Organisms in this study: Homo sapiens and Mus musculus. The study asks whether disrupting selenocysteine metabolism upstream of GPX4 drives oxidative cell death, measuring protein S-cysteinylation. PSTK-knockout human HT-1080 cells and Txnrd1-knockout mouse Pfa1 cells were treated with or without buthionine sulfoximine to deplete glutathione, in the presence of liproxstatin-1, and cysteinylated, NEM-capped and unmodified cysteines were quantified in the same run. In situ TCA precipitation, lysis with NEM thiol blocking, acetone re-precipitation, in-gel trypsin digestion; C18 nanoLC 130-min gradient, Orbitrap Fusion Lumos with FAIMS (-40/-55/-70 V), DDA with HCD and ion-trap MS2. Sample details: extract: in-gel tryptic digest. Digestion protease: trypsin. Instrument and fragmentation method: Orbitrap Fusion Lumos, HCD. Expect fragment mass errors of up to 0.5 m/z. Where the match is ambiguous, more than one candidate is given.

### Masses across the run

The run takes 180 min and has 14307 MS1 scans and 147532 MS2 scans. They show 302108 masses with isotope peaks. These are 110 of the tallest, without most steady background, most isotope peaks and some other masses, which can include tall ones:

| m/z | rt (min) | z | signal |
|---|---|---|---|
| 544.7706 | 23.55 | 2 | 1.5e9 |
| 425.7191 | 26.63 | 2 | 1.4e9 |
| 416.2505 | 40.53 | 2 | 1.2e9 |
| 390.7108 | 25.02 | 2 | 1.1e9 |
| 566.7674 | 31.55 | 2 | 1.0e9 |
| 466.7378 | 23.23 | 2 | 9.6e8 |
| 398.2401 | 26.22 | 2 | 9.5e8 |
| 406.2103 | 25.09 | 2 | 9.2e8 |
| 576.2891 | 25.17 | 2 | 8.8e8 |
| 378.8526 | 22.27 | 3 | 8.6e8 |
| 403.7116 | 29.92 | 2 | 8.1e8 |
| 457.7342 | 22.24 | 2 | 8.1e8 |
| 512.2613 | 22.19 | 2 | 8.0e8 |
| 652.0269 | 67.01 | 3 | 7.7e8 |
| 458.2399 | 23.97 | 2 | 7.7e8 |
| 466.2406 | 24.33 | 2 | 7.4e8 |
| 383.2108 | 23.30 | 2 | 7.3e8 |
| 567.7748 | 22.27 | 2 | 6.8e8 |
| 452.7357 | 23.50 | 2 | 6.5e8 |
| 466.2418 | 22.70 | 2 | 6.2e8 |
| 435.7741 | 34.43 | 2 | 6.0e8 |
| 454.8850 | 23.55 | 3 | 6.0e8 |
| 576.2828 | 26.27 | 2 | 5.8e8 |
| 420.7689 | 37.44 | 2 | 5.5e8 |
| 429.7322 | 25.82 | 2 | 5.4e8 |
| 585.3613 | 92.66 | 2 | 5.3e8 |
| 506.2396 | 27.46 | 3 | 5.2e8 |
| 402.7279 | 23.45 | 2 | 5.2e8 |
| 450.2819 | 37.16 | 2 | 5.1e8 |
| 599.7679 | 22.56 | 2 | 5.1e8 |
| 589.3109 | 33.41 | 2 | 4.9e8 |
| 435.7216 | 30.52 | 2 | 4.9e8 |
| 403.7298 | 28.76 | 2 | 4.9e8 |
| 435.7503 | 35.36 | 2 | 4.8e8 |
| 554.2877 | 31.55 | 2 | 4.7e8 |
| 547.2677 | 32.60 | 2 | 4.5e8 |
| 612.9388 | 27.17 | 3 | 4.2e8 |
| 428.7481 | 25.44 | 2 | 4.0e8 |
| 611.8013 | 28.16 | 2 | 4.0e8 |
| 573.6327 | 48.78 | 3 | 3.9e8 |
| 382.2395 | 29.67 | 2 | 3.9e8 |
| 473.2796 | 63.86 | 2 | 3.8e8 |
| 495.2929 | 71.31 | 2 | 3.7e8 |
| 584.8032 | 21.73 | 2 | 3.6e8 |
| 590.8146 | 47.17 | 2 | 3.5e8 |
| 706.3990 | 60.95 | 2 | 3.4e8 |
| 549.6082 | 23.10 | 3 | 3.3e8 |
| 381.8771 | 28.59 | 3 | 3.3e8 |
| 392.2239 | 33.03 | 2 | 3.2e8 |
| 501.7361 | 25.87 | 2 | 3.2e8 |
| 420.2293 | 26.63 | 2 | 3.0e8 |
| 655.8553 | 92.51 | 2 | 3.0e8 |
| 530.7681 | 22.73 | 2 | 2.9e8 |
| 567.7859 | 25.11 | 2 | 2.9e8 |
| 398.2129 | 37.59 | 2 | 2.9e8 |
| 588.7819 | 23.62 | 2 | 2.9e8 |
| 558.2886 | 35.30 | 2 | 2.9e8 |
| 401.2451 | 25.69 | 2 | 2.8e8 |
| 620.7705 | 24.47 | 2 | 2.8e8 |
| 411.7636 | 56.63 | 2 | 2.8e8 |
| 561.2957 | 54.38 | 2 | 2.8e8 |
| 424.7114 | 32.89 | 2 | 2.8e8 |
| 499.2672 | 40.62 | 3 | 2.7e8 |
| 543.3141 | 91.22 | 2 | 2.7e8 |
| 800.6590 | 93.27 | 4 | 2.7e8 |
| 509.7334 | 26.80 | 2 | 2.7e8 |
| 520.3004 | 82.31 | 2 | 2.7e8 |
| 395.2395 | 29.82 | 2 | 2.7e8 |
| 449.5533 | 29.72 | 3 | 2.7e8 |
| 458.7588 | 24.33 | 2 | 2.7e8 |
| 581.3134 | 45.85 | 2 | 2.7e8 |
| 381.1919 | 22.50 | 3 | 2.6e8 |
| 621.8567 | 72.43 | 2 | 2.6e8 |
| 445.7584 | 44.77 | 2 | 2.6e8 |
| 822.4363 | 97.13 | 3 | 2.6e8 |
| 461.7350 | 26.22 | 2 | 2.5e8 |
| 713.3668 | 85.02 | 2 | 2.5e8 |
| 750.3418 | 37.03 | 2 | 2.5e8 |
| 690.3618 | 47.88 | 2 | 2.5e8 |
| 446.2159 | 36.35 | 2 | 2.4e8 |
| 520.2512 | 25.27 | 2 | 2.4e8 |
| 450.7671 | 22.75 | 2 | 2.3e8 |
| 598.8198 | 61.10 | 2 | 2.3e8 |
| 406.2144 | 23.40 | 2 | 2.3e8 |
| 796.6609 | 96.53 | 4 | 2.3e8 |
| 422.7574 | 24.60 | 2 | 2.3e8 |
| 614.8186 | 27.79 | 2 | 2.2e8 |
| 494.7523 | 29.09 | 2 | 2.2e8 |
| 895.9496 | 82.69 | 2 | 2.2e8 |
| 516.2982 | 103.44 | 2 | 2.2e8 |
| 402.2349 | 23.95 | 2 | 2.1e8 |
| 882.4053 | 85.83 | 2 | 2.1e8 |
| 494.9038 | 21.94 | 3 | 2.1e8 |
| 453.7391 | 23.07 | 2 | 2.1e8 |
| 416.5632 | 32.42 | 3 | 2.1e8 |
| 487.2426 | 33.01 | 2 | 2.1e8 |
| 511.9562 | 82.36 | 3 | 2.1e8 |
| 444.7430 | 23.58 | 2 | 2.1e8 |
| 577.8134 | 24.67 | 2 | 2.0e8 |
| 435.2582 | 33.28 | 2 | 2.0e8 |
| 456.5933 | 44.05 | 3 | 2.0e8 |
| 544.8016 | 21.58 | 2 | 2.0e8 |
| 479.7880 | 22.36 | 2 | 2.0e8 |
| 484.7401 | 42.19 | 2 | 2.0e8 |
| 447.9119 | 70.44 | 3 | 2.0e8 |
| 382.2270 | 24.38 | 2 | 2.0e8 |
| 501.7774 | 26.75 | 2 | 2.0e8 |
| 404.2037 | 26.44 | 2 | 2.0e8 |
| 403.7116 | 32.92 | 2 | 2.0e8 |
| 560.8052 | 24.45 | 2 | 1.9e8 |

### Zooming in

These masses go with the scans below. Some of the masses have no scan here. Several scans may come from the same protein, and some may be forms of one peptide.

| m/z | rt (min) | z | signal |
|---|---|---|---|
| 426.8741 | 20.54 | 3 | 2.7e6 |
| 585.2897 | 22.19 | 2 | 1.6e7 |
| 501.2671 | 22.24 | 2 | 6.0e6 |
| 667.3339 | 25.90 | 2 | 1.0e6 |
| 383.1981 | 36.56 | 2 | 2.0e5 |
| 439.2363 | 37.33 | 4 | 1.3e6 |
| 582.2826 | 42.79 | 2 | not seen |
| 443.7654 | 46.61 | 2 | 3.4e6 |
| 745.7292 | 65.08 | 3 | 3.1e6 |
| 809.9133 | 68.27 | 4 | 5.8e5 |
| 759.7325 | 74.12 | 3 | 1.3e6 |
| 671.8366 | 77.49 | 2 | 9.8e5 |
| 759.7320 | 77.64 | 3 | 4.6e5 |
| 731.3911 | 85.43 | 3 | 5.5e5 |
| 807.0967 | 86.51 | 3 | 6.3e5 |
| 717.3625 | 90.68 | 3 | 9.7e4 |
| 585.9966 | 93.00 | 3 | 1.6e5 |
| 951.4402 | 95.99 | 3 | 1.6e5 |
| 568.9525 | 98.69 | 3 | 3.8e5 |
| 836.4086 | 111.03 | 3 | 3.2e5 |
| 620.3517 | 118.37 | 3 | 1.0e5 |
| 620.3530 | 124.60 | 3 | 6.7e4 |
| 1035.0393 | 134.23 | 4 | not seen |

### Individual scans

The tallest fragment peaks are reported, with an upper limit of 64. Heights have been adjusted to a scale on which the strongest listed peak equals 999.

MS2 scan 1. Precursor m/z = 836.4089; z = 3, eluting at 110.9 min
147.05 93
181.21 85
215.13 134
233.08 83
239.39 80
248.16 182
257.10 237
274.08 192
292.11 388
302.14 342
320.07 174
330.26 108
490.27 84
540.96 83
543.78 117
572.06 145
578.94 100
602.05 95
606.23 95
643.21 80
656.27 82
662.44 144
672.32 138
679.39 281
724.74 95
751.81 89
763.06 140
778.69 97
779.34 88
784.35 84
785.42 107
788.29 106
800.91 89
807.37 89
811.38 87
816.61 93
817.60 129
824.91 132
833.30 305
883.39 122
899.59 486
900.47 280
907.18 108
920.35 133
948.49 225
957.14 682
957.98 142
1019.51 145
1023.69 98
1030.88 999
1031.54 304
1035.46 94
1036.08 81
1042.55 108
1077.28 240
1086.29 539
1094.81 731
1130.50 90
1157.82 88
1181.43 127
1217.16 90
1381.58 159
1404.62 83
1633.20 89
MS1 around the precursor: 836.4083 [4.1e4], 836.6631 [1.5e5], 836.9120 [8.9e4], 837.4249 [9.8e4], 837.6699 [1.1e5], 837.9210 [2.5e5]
Peptide call: (ac)-NYQFDFLRPQHSLFNYFTK (fair)
Assigned peaks: 147.05 = y1; 248.16 = y2; 292.11 = a2; 302.14 = b2-H2O; 320.07 = b2; 578.94 = y9^2; 643.21 = y10^2; 672.32 = y5; 779.34 = b12-H2O^2; 788.29 = b12^2; 899.59 = y14^2; 957.14 = y15^2; 1019.51 = y8; 1030.88 = y16^2; 1094.81 = y17^2; 1130.50 = b17^2; 1181.43 = b18^2; 1381.58 = y11

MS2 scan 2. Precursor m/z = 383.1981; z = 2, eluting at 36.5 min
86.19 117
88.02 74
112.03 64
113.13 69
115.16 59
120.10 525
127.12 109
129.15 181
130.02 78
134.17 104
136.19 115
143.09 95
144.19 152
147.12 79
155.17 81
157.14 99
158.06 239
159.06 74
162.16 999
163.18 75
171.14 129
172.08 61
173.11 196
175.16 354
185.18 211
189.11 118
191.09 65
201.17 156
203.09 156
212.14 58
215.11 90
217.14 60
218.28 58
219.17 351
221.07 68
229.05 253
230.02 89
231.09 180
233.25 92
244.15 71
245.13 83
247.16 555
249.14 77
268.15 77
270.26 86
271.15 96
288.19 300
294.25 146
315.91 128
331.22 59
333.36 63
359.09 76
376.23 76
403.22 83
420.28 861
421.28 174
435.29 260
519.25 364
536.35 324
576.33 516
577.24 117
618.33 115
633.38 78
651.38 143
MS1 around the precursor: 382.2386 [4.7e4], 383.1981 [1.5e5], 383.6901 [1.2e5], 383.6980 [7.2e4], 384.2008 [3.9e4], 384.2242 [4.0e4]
Peptide call: no reliable match

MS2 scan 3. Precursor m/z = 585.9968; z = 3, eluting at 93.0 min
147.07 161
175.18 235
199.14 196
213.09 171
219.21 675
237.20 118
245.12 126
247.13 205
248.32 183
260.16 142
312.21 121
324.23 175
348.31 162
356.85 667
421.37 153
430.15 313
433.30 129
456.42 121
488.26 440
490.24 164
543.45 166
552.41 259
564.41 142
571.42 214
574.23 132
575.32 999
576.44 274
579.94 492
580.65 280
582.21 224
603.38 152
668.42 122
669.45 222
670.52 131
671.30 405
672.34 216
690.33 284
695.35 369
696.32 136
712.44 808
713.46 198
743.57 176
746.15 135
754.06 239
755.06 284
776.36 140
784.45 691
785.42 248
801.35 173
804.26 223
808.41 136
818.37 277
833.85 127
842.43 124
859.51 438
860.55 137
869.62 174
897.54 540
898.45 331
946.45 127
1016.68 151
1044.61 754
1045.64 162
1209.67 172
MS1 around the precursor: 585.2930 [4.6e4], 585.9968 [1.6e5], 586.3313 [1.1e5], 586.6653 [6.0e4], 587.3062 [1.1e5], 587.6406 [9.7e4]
Peptide call: (ac)-LRETEILFHSSLLR (tentative)
Assigned peaks: 175.18 = y1; 312.21 = b2; 421.37 = y7-H2O^2; 430.15 = y7^2; 488.26 = y4; 543.45 = y9^2; 575.32 = y5; 576.44 = y5 13C; 579.94 = prec-H2O^3; 669.45 = b11-H2O^2; 671.30 = b5; 672.34 = b5 13C; 712.44 = y6; 713.46 = y6 13C; 784.45 = b6; 785.42 = b6 13C; 842.43 = y7-NH3; 859.51 = y7; 860.55 = y7 13C; 897.54 = b7; 898.45 = b7 13C; 1044.61 = b8; 1045.64 = b8 13C

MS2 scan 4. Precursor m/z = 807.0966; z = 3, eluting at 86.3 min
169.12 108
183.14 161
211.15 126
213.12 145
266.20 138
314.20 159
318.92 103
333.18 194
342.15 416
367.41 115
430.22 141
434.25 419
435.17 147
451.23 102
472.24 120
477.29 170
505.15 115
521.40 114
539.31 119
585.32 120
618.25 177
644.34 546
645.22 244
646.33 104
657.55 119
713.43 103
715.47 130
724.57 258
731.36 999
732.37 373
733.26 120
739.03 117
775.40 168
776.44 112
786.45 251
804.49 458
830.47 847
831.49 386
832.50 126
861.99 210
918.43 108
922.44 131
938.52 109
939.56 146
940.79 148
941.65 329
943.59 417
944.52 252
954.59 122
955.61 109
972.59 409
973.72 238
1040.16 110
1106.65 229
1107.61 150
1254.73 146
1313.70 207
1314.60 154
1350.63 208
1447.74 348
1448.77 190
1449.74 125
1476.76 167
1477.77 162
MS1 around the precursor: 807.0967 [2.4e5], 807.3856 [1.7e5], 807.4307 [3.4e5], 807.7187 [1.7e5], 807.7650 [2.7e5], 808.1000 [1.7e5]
Peptide call: (ac)-ASKPLPPAPAPDEYLVSPITGEK (tentative)
Assigned peaks: 183.14 = b2-H2O; 318.92 = b6^2; 333.18 = y3; 367.41 = b7^2; 434.25 = y4; 435.17 = y4 13C; 451.23 = b9^2; 472.24 = y9^2; 521.40 = b5-H2O; 539.31 = b5; 618.25 = y11^2; 644.34 = y6; 645.22 = y6 13C; 657.55 = b13^2; 713.43 = y7-H2O; 715.47 = b7-H2O or y13-H2O^2; 724.57 = y13^2; 731.36 = y7; 732.37 = y7 13C; 739.03 = b14^2; 786.45 = b8-H2O or b15-H2O^2; 804.49 = b8; 830.47 = y8; 831.49 = y8 13C; 943.59 = y9; 944.52 = y9 13C; 954.59 = b10-H2O; 972.59 = b10; 973.72 = b10 13C; 1106.65 = y10; 1107.61 = y10 13C; 1313.70 = b13; 1314.60 = b13 13C; 1350.63 = y12; 1447.74 = y13; 1448.77 = y13 13C; 1476.76 = b14; 1477.77 = b14 13C

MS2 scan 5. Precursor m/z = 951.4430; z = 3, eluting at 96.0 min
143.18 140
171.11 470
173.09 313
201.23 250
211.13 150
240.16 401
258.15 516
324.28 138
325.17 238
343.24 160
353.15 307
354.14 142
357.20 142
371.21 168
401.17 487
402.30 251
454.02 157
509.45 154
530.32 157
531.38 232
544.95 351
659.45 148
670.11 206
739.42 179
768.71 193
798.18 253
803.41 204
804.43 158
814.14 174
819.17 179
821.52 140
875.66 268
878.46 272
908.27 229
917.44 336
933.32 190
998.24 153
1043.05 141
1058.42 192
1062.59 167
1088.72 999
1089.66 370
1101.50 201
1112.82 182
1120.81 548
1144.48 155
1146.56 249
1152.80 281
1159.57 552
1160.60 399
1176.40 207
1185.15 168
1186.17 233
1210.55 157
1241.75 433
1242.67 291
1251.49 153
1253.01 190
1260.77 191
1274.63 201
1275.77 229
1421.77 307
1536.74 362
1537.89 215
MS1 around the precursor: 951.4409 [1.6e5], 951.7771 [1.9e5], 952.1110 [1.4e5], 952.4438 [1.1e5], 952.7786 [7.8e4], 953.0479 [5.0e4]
Peptide call: AVSIIEC(nem)DM(ox)NVDFDAPLGYKEPER (firm)
Assigned peaks: 143.18 = a2; 171.11 = b2; 201.23 = y3^2; 240.16 = b3-H2O; 258.15 = b3; 343.24 = a4; 353.15 = b4-H2O; 371.21 = b4; 401.17 = y3; 530.32 = y4; 544.95 = y9^2; 768.71 = y13^2; 803.41 = y6-H2O; 821.52 = y6; 875.66 = y15^2; 878.46 = y7; 1088.72 = y9; 1089.66 = y9 13C; 1120.81 = y18^2; 1159.57 = y10; 1160.60 = y10 13C; 1185.15 = y19^2; 1241.75 = y20^2; 1274.63 = y11; 1421.77 = y12; 1536.74 = y13; 1537.89 = y13 13C

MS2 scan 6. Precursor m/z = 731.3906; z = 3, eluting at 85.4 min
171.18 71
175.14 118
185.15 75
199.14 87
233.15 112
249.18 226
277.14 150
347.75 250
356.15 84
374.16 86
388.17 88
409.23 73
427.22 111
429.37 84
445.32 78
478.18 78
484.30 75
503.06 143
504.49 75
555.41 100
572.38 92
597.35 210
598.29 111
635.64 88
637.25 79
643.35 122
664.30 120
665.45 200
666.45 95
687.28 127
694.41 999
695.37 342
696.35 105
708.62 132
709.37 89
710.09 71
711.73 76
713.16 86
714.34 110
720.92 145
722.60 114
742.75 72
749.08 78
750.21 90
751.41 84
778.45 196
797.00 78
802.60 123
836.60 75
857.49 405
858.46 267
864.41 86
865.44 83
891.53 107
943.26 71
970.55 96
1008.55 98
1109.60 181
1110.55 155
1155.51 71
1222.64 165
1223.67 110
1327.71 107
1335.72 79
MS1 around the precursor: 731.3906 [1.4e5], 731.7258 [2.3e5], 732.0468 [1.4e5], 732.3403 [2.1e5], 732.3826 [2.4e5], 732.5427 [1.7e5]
Peptide call: (ac)-EDSAPSKPVVGIIYPPPEVR (speculative)
Assigned peaks: 175.14 = y1; 347.75 = y6^2; 356.15 = b3-H2O; 374.16 = b3; 427.22 = b4-H2O; 429.37 = y7^2; 445.32 = b4; 555.41 = b11^2; 597.35 = y5; 694.41 = y6; 695.37 = y6 13C; 750.21 = b14^2; 857.49 = y7; 858.46 = y7 13C; 970.55 = y8; 1109.60 = b11; 1110.55 = b11 13C; 1222.64 = b12; 1223.67 = b12 13C; 1335.72 = b13

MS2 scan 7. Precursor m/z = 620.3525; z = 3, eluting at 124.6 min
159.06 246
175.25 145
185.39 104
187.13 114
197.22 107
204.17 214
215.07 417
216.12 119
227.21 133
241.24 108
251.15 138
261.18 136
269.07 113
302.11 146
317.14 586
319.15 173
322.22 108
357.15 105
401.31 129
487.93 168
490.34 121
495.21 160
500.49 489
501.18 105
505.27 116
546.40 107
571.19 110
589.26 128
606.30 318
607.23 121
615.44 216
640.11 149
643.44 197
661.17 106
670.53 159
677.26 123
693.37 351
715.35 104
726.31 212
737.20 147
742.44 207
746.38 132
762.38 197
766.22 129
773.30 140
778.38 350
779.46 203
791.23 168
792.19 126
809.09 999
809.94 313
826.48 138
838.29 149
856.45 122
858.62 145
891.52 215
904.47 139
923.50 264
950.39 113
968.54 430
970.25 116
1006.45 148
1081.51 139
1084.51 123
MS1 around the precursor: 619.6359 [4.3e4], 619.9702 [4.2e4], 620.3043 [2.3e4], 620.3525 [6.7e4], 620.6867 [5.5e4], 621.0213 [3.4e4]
Peptide call: (ac)-TVFRPPLDIYDVLIR (good)
Assigned peaks: 175.25 = y1; 215.07 = a2; 322.22 = b5^2; 401.31 = y3; 500.49 = y4; 546.40 = b4; 615.44 = y5; 643.44 = b5; 778.38 = y6; 779.46 = y6 13C; 809.09 = y13^2; 858.62 = y14^2; 891.52 = y7; 968.54 = b8

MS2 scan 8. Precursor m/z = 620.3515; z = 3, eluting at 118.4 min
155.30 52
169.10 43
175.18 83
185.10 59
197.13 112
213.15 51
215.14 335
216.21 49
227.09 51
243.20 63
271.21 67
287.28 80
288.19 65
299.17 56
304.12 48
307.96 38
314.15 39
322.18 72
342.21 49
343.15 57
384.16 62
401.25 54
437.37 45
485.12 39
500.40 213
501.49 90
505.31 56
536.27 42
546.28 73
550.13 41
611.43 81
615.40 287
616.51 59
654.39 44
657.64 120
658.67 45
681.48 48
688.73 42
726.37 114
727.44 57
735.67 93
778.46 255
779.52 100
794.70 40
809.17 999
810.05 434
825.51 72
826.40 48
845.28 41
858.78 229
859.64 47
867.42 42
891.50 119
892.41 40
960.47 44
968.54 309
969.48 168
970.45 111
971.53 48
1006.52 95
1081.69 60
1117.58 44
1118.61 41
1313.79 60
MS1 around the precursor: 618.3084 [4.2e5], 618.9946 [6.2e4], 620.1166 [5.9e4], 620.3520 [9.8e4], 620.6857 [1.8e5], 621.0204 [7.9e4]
The same precursor as scan 7, but 6 min earlier. Shared peaks include that scan's y1, y3, y4, y5, y6, y7, y13^2 and y14^2.
Peptide call: (ac)-TVFRPPLDIYDVLIR (good)
Assigned peaks: 175.18 = y1; 215.14 = a2; 243.20 = b2; 271.21 = y2-NH3; 322.18 = b5^2; 401.25 = y3; 500.40 = y4; 501.49 = y4 13C; 546.28 = b4; 615.40 = y5; 616.51 = y5 13C; 657.64 = y11^2; 726.37 = y12-H2O^2; 735.67 = y12^2; 778.46 = y6; 779.52 = y6 13C; 809.17 = y13^2; 858.78 = y14^2; 891.50 = y7; 892.41 = y7 13C; 968.54 = b8; 969.48 = b8 13C; 1006.52 = y8; 1081.69 = b9; 1313.79 = y11

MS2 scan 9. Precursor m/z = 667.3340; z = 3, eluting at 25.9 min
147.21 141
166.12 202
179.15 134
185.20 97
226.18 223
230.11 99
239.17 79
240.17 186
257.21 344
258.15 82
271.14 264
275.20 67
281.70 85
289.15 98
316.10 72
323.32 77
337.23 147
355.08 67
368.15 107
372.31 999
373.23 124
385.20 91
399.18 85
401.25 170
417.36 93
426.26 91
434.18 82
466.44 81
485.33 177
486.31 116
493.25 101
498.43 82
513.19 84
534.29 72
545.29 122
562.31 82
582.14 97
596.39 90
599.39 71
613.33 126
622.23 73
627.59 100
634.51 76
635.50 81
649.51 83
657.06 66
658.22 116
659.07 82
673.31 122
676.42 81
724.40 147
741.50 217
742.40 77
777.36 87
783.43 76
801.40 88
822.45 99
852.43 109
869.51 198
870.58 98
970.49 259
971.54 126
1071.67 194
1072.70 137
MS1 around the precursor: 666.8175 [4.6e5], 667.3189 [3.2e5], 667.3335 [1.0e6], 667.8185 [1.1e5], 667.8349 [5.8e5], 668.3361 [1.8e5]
Peptide call: (ac)-VM(ox)QQQQQTTQQQLPQK (good)
Assigned peaks: 147.21 = y1; 257.21 = y2-H2O; 271.14 = b2-H2O; 275.20 = y2; 289.15 = b2; 372.31 = y3; 373.23 = y3 13C; 399.18 = b3-H2O; 417.36 = b3; 485.33 = y4; 545.29 = b4; 596.39 = y5-NH3; 613.33 = y5; 673.31 = b5; 724.40 = y6-NH3; 741.50 = y6; 742.40 = y6 13C; 801.40 = b6; 869.51 = y7; 870.58 = y7 13C; 970.49 = y8; 971.54 = y8 13C; 1071.67 = y9; 1072.70 = y9 13C

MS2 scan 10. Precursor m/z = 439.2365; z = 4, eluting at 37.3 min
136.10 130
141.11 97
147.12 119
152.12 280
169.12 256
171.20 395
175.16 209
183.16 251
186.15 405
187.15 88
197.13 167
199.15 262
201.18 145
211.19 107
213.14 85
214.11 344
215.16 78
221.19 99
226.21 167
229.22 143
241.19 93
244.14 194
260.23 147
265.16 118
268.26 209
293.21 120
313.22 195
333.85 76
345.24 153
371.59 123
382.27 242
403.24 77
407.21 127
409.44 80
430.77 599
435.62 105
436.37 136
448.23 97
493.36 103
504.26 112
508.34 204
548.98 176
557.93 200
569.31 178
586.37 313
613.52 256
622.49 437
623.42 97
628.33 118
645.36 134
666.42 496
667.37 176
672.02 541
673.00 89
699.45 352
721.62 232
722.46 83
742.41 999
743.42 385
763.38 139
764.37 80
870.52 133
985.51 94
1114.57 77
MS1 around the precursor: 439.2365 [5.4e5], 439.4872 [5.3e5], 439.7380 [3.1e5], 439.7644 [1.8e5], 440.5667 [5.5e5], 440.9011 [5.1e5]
Peptide call: VNVVVEEDKPHYGLR (firm)
Assigned peaks: 136.10 = imm Y; 175.16 = y1; 186.15 = a2; 197.13 = b2-NH3; 214.11 = b2; 313.22 = b3; 345.24 = y3; 493.36 = b5-H2O or y8^2; 508.34 = y4; 548.98 = y9-H2O^2; 557.93 = y9^2; 613.52 = y10-H2O^2; 622.49 = y10^2; 628.33 = y5-NH3; 645.36 = y5; 672.02 = y11^2; 721.62 = y12^2; 742.41 = y6; 743.42 = y6 13C; 870.52 = y7; 985.51 = y8; 1114.57 = y9

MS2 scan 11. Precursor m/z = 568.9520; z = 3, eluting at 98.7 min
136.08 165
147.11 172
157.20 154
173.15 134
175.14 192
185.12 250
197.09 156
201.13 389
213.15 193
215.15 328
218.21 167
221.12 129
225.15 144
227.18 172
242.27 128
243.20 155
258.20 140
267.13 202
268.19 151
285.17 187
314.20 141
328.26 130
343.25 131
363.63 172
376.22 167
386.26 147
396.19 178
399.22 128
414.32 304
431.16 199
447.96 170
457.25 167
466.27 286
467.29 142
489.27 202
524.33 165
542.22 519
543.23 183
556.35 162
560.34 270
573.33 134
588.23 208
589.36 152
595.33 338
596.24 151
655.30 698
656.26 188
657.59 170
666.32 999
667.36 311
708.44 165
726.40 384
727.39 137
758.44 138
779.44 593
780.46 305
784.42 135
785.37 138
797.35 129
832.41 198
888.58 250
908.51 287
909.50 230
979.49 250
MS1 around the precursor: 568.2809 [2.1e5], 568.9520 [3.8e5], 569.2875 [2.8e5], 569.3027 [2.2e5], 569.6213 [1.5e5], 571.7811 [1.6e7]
Peptide call: (ac)-NQEQLAAELAEFTAK (good)
Assigned peaks: 147.11 = y1; 157.20 = b1; 201.13 = y2-NH3; 218.21 = y2; 267.13 = b2-H2O; 285.17 = b2; 386.26 = a3; 396.19 = b3-H2O; 399.22 = b7^2; 414.32 = b3; 466.27 = y4; 542.22 = b4; 543.23 = b4 13C; 595.33 = y5; 596.24 = y5 13C; 655.30 = b5; 656.26 = b5 13C; 666.32 = y6; 667.36 = y6 13C; 726.40 = b6; 727.39 = b6 13C; 779.44 = y7; 780.46 = y7 13C; 797.35 = b7; 908.51 = y8; 979.49 = y9

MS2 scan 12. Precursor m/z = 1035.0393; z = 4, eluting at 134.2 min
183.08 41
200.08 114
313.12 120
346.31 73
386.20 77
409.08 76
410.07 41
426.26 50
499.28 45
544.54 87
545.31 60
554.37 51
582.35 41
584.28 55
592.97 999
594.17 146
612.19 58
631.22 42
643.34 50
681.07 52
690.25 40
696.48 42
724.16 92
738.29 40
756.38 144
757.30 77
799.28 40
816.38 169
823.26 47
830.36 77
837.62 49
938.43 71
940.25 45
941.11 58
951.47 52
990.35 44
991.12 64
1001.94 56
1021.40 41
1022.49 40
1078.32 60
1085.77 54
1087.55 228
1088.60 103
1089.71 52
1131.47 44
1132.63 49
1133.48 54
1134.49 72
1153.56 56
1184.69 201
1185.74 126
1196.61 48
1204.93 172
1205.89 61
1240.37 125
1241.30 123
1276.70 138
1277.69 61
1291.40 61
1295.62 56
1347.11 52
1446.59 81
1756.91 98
Peptide call: AQLLGEGFADESLDLVAAALFLHPEPFTPPSSPQVGFLR (good)
Assigned peaks: 183.08 = b2-NH3; 200.08 = b2; 313.12 = b3; 426.26 = b4; 544.54 = y10^2; 592.97 = y11^2; 612.19 = b6; 643.34 = y12^2; 756.38 = y20^3 or y14-H2O^2; 816.38 = b8 or y7; 990.35 = y9; 1087.55 = y10; 1088.60 = y10 13C; 1131.47 = b11; 1133.48 = y20^2; 1184.69 = y11; 1185.74 = y11 13C; 1204.93 = y22^2; 1240.37 = y23^2 or b24^2; 1295.62 = b25-H2O^2; 1446.59 = b14

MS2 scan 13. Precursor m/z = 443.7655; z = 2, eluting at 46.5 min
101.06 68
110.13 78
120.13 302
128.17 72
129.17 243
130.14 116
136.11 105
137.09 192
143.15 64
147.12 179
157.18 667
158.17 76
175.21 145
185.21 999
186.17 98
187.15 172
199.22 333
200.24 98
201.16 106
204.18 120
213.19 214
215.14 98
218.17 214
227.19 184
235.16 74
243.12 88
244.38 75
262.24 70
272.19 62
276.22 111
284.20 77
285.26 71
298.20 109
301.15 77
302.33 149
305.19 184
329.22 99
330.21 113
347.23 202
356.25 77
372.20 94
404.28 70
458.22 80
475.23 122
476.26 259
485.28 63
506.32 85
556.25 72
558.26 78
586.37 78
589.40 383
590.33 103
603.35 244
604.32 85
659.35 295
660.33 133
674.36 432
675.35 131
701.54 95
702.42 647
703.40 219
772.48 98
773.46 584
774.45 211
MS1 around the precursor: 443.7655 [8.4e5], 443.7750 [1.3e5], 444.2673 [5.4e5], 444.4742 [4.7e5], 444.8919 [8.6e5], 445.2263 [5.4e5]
Peptide call: IALLEEAK (firm)
Assigned peaks: 129.17 = y1-H2O; 147.12 = y1; 157.18 = a2; 185.21 = b2; 201.16 = y2-NH3; 218.17 = y2; 298.20 = b3; 329.22 = y3-H2O; 330.21 = y3-NH3; 347.23 = y3; 458.22 = y4-H2O; 476.26 = y4; 589.40 = y5; 590.33 = y5 13C; 702.42 = y6; 703.40 = y6 13C; 773.46 = y7; 774.45 = y7 13C

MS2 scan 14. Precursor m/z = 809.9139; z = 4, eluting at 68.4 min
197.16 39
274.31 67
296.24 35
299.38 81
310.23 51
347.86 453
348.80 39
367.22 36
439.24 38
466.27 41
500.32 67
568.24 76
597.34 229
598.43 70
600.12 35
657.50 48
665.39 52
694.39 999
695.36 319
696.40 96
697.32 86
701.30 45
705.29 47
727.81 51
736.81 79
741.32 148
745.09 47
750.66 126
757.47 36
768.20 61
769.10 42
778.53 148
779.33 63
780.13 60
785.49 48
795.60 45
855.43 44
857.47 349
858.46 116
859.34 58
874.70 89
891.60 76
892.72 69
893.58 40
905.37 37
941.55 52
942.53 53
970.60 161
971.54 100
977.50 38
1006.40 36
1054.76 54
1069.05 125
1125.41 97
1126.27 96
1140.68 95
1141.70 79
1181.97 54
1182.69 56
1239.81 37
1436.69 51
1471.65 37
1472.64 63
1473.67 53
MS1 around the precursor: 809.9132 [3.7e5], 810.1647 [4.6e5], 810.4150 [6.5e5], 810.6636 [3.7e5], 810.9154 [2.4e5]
Peptide call: QPTEEEASSKEDSAPSKPVVGIIYPPPEVR (good)
Assigned peaks: 274.31 = y2; 299.38 = y5^2; 310.23 = b3-NH3; 347.86 = y6^2; 439.24 = b4-NH3; 500.32 = y4; 568.24 = b5-NH3; 597.34 = y5; 598.43 = y5 13C; 694.39 = y6; 695.36 = y6 13C; 855.43 = b8-NH3; 857.47 = y7; 858.46 = y7 13C; 874.70 = y16^2; 970.60 = y8; 971.54 = y8 13C; 1125.41 = b22-H2O^2 or b22-NH3^2; 1140.68 = y10; 1141.70 = y10 13C; 1239.81 = y11; 1471.65 = b14-H2O; 1472.64 = b14-NH3; 1473.67 = b14-NH3 13C

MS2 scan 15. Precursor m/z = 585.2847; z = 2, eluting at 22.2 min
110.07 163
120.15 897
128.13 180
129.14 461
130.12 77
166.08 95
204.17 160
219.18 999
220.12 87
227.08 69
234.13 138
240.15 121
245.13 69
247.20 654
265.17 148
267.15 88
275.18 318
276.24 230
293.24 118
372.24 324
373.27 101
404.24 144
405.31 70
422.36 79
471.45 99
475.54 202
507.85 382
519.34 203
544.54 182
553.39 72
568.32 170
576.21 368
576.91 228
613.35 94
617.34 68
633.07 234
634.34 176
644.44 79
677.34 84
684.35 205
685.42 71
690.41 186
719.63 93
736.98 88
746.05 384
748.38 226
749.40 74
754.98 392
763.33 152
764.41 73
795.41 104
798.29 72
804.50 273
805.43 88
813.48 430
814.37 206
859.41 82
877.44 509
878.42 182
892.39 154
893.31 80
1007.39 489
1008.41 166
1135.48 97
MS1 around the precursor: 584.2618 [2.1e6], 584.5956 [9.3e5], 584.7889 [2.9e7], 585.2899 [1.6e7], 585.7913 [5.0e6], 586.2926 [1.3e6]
Peptide call: (ac)-IHEATGM(ox)PAGK (tentative)
Assigned peaks: 110.07 = imm H; 128.13 = a1; 129.14 = y1-H2O; 204.17 = y2; 265.17 = a2; 275.18 = y3; 293.24 = b2; 372.24 = y4; 373.27 = y4 13C; 404.24 = b3-H2O; 422.36 = b3; 507.85 = y10^2; 519.34 = y5; 677.34 = y7; 748.38 = y8; 749.40 = y8 13C; 798.29 = b7; 859.41 = y9-H2O; 877.44 = y9; 878.42 = y9 13C

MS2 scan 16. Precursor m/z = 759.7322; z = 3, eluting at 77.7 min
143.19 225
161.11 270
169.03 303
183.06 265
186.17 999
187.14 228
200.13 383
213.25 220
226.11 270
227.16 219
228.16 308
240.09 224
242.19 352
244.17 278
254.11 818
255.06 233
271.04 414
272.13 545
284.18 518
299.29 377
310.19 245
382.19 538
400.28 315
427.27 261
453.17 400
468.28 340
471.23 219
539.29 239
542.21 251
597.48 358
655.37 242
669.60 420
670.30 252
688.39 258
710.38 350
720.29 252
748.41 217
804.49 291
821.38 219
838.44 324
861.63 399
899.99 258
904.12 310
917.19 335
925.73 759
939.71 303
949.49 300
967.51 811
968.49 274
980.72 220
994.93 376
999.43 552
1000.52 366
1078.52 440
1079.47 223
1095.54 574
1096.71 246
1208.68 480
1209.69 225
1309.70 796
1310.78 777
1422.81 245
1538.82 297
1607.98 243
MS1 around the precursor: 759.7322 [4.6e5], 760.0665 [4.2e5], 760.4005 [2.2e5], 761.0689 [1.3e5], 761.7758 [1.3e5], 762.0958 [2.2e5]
Peptide call: (ac)-TQQAAQANITLQEQIEAIHK (fair)
Assigned peaks: 244.17 = a2; 254.11 = b2-H2O; 272.13 = b2; 284.18 = y2; 299.29 = y5^2; 382.19 = b3-H2O; 400.28 = b3; 453.17 = b4-H2O; 468.28 = y4; 471.23 = b4; 542.21 = b5; 597.48 = y5; 655.37 = y11^2; 669.60 = y18^3; 670.30 = b6; 710.38 = y6; 720.29 = b13^2; 804.49 = y14^2; 821.38 = y7-NH3; 838.44 = y7; 904.12 = y16^2; 939.71 = y17^2; 949.49 = y8-H2O; 967.51 = y8; 1078.52 = y9-NH3; 1079.47 = y9-NH3 13C; 1095.54 = y9; 1096.71 = y9 13C; 1208.68 = y10; 1209.69 = y10 13C; 1309.70 = y11; 1310.78 = y11 13C; 1422.81 = y12; 1607.98 = y14

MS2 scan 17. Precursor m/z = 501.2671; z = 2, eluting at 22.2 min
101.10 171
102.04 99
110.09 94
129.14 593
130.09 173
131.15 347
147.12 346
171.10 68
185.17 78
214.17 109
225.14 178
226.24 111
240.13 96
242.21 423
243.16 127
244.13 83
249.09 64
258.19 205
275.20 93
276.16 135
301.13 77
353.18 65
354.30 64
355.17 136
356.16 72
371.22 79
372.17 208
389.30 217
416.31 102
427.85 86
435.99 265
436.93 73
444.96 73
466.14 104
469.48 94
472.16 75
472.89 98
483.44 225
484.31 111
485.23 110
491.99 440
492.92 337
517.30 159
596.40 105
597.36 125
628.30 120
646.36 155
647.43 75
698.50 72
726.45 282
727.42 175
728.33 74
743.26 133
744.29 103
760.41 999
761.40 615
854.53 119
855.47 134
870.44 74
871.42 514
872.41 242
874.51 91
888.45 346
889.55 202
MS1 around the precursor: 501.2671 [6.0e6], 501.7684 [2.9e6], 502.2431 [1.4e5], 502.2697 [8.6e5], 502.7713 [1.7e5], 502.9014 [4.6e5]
Peptide call: IQNEQLEK (good)
Assigned peaks: 129.14 = y1-H2O; 147.12 = y1; 214.17 = a2; 225.14 = b2-NH3; 242.21 = b2; 258.19 = y2-H2O; 276.16 = y2; 371.22 = y3-H2O; 389.30 = y3; 444.96 = y7^2; 491.99 = prec-H2O^2; 517.30 = y4; 646.36 = y5; 647.43 = y5 13C; 698.50 = a6; 726.45 = b6; 760.41 = y6; 761.40 = y6 13C; 855.47 = b7; 870.44 = y7-H2O; 871.42 = y7-NH3; 872.41 = y7-NH3 13C; 888.45 = y7; 889.55 = y7 13C

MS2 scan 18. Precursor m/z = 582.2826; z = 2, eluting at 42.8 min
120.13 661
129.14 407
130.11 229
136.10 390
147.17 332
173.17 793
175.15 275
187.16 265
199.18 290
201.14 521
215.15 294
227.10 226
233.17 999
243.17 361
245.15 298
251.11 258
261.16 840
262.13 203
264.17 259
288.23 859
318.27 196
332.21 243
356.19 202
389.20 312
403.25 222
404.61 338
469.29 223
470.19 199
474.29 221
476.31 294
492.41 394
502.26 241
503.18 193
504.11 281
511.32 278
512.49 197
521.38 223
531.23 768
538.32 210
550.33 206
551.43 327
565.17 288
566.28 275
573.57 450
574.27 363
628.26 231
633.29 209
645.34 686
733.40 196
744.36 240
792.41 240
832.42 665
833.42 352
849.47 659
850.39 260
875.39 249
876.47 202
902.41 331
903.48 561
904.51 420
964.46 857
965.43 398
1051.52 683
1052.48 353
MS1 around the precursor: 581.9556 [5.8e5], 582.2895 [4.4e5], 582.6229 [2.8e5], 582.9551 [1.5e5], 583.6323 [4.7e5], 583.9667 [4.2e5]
Peptide call: (ac)-AFAAQEDLEK (fair)
Assigned peaks: 120.13 = imm F; 129.14 = y1-H2O; 147.17 = y1; 233.17 = a2; 243.17 = b2-H2O; 261.16 = b2; 332.21 = b3; 389.20 = y3; 403.25 = b4; 531.23 = b5; 573.57 = prec-H2O^2; 633.29 = y5; 744.36 = y6-NH3; 832.42 = y7; 833.42 = y7 13C; 903.48 = y8

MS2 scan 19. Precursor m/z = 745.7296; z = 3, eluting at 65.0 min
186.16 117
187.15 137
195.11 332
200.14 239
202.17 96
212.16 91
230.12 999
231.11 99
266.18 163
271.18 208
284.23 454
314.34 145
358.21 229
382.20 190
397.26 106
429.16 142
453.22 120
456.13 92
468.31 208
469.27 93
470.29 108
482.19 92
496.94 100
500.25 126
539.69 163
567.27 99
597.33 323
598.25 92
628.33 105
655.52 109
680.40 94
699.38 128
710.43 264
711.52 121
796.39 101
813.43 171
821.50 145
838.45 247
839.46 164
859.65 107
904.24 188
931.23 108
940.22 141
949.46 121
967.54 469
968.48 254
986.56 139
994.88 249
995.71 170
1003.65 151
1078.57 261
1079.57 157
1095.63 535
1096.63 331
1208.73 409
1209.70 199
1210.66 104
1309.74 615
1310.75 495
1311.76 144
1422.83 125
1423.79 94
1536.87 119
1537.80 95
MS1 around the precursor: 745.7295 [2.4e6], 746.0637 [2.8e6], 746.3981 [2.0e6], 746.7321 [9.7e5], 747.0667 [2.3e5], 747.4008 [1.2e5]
Peptide call: TQQAAQANITLQEQIEAIHK (firm)
Assigned peaks: 202.17 = a2; 212.16 = b2-H2O; 230.12 = b2; 266.18 = y2-H2O; 284.23 = y2; 358.21 = b3; 397.26 = y3; 429.16 = b4; 468.31 = y4; 482.19 = b5-H2O; 500.25 = b5; 597.33 = y5; 598.25 = y5 13C; 628.33 = b6; 655.52 = y11^2; 699.38 = b7; 710.43 = y6; 711.52 = y6 13C; 796.39 = b8-NH3; 813.43 = b8; 821.50 = y7-NH3; 838.45 = y7; 839.46 = y7 13C; 859.65 = y15-H2O^2; 904.24 = y16^2; 967.54 = y8; 968.48 = y8 13C; 1003.65 = y18^2; 1078.57 = y9-NH3; 1079.57 = y9-NH3 13C; 1095.63 = y9; 1096.63 = y9 13C; 1208.73 = y10; 1209.70 = y10 13C; 1309.74 = y11; 1310.75 = y11 13C; 1422.83 = y12; 1423.79 = y12 13C; 1536.87 = y13; 1537.80 = y13 13C

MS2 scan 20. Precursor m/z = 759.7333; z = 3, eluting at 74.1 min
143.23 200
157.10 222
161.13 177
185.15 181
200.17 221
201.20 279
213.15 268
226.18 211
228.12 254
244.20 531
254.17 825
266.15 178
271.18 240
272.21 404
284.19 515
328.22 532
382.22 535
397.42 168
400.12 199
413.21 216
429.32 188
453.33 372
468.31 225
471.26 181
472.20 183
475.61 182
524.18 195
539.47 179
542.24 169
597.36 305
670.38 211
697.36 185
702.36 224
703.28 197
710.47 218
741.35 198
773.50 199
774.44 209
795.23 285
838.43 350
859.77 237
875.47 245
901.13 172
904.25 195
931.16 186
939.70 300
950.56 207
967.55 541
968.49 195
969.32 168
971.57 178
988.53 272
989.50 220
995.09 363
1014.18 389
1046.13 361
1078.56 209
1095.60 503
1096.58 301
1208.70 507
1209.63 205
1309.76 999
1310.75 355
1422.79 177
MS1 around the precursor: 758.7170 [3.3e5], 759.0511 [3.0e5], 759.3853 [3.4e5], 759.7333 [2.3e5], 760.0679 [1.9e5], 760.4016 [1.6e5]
Relative to scan 19, this peptide measures about 42.01 Da heavier. Shared peaks include scan 19's y6, y7, y8, y9, y10, y11, y12 and y16^2. Shifted by that mass: that scan's b2 to 272.21, b3 to 400.12, b4 to 471.26, b5 to 542.24, b6 to 670.38.
Peptide call: (ac)-TQQAAQANITLQEQIEAIHK (good)
Assigned peaks: 244.20 = a2; 254.17 = b2-H2O; 266.15 = y2-H2O; 272.21 = b2; 284.19 = y2; 382.22 = b3-H2O; 397.42 = y3; 400.12 = b3; 468.31 = y4; 471.26 = b4; 524.18 = b5-H2O; 542.24 = b5; 597.36 = y5; 670.38 = b6; 710.47 = y6; 741.35 = b7; 838.43 = y7; 904.25 = y16^2; 939.70 = y17^2; 950.56 = y8-NH3 or b9-H2O; 967.55 = y8; 988.53 = b18-H2O^2; 1078.56 = y9-NH3; 1095.60 = y9; 1096.58 = y9 13C; 1208.70 = y10; 1209.63 = y10 13C; 1309.76 = y11; 1310.75 = y11 13C; 1422.79 = y12

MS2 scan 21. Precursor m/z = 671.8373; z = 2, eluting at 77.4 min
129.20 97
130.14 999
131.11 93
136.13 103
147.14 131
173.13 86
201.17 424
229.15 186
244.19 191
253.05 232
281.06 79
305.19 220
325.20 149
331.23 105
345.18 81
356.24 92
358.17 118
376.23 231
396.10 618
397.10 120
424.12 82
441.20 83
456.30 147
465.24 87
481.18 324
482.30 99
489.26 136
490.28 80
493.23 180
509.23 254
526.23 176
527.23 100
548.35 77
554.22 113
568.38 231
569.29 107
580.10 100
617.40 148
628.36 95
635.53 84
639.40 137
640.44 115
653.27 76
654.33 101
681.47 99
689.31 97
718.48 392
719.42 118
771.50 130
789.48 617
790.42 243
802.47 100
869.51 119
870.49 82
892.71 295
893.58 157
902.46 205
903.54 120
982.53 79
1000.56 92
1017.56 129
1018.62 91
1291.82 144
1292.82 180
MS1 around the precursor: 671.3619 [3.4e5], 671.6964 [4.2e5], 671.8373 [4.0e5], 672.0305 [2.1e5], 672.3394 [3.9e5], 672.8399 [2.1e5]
Peptide call: C(nem)PDIATQLAGTK (firm)
Assigned peaks: 129.20 = y1-H2O; 130.14 = y1-NH3; 147.14 = y1; 201.17 = a1; 305.19 = y3; 376.23 = y4; 441.20 = b3; 489.26 = y5; 526.23 = a4; 554.22 = b4; 617.40 = y6; 718.48 = y7; 719.42 = y7 13C; 771.50 = y8-H2O; 789.48 = y8; 790.42 = y8 13C; 902.46 = y9; 903.54 = y9 13C; 1000.56 = y10-NH3; 1017.56 = y10; 1018.62 = y10 13C

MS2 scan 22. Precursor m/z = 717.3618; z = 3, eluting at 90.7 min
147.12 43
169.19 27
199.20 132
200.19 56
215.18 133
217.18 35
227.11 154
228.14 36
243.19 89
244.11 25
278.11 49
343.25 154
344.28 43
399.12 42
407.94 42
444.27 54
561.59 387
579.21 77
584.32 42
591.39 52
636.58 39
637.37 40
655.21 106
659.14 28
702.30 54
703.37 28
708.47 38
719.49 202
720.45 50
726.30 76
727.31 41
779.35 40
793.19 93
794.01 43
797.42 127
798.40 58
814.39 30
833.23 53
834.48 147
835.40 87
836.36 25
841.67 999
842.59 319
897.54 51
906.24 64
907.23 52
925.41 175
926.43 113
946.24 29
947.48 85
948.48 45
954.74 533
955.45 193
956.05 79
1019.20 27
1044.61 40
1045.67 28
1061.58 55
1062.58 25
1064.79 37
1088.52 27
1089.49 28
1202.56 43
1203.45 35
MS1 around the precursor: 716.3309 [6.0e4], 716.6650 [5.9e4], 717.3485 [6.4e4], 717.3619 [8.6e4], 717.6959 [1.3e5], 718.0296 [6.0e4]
Peptide call: IEPEPFENC(nem)LLRPGSPAR (firm)
Assigned peaks: 215.18 = a2; 243.19 = b2; 343.25 = y3; 561.59 = y14^3; 584.32 = y6; 655.21 = y11^2; 719.49 = y12^2; 793.19 = y13^2; 841.67 = y14^2; 906.24 = y15^2; 954.74 = y16^2; 1019.20 = y17^2

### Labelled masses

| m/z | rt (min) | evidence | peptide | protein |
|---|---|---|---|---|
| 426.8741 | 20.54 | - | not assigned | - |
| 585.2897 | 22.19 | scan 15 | (ac)-IHEATGM(ox)PAGK (uncertain) | SF3A1, if the peptide is right |
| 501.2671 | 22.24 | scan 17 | IQNEQLEK | - |
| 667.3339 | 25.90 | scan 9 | (ac)-VM(ox)QQQQQTTQQQLPQK | SF3A1 |
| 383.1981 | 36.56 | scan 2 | not assigned | - |
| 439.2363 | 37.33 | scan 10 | VNVVVEEDKPHYGLR | CT55 |
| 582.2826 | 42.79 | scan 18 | (ac)-AFAAQEDLEK (uncertain) | RDX, if the peptide is right |
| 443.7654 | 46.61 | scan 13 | IALLEEAK | RDX (or a close relative) |
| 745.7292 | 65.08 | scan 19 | TQQAAQANITLQEQIEAIHK | SF3A1 |
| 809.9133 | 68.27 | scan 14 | QPTEEEASSKEDSAPSKPVVGIIYPPPEVR | SF3A1 |
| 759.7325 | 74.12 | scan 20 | (ac)-TQQAAQANITLQEQIEAIHK | SF3A1 |
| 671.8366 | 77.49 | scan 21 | C(nem)PDIATQLAGTK | GSS |
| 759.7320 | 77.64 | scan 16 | (ac)-TQQAAQANITLQEQIEAIHK (uncertain) | SF3A1, if the peptide is right |
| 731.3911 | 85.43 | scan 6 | (ac)-EDSAPSKPVVGIIYPPPEVR (only a guess) | SF3A1, if the peptide is right |
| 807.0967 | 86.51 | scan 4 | (ac)-ASKPLPPAPAPDEYLVSPITGEK (only a guess) | SF3A1, if the peptide is right |
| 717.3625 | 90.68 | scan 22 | IEPEPFENC(nem)LLRPGSPAR | GSS |
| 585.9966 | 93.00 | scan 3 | (ac)-LRETEILFHSSLLR (only a guess) | NOL6, if the peptide is right |
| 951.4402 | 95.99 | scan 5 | AVSIIEC(nem)DM(ox)NVDFDAPLGYKEPER | UFD1 |
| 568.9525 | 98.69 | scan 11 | (ac)-NQEQLAAELAEFTAK | RDX |
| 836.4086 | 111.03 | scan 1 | (ac)-NYQFDFLRPQHSLFNYFTK (uncertain) | SF3A1, if the peptide is right |
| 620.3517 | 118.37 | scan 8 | (ac)-TVFRPPLDIYDVLIR | NOL6 |
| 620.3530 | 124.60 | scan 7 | (ac)-TVFRPPLDIYDVLIR | NOL6 |
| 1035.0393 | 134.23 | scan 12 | AQLLGEGFADESLDLVAAALFLHPEPFTPPSSPQVGFLR | NOL6 |

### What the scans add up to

- Scans 7, 8 and 12: 2 peptides of Nucleolar protein 6 (NOL6, Q9H6R4, Homo sapiens). These scans cover residues 864-902 and 999-1013 of its 1146 residues. Scan 3 may belong here too.
- Scans 9, 14, 19 and 20: 3 peptides of Splicing factor 3A subunit 1 (SF3A1, Q15459, Homo sapiens). These scans cover residues 21-50, 116-131 and 512-531 of its 793 residues. Scans 1, 4, 6, 15 and 16 may belong here too.
- Scans 11 and 13: 2 peptides of Radixin (RDX, P35241, Homo sapiens). These scans cover residues 413-435 of its 583 residues. 1 of the peptides could also come from a close relative. Scan 18 may belong here too.
- Scans 21 and 22: 2 peptides of Glutathione synthetase (GSS, P48637, Homo sapiens). These scans cover residues 294-305 and 401-418 of its 474 residues.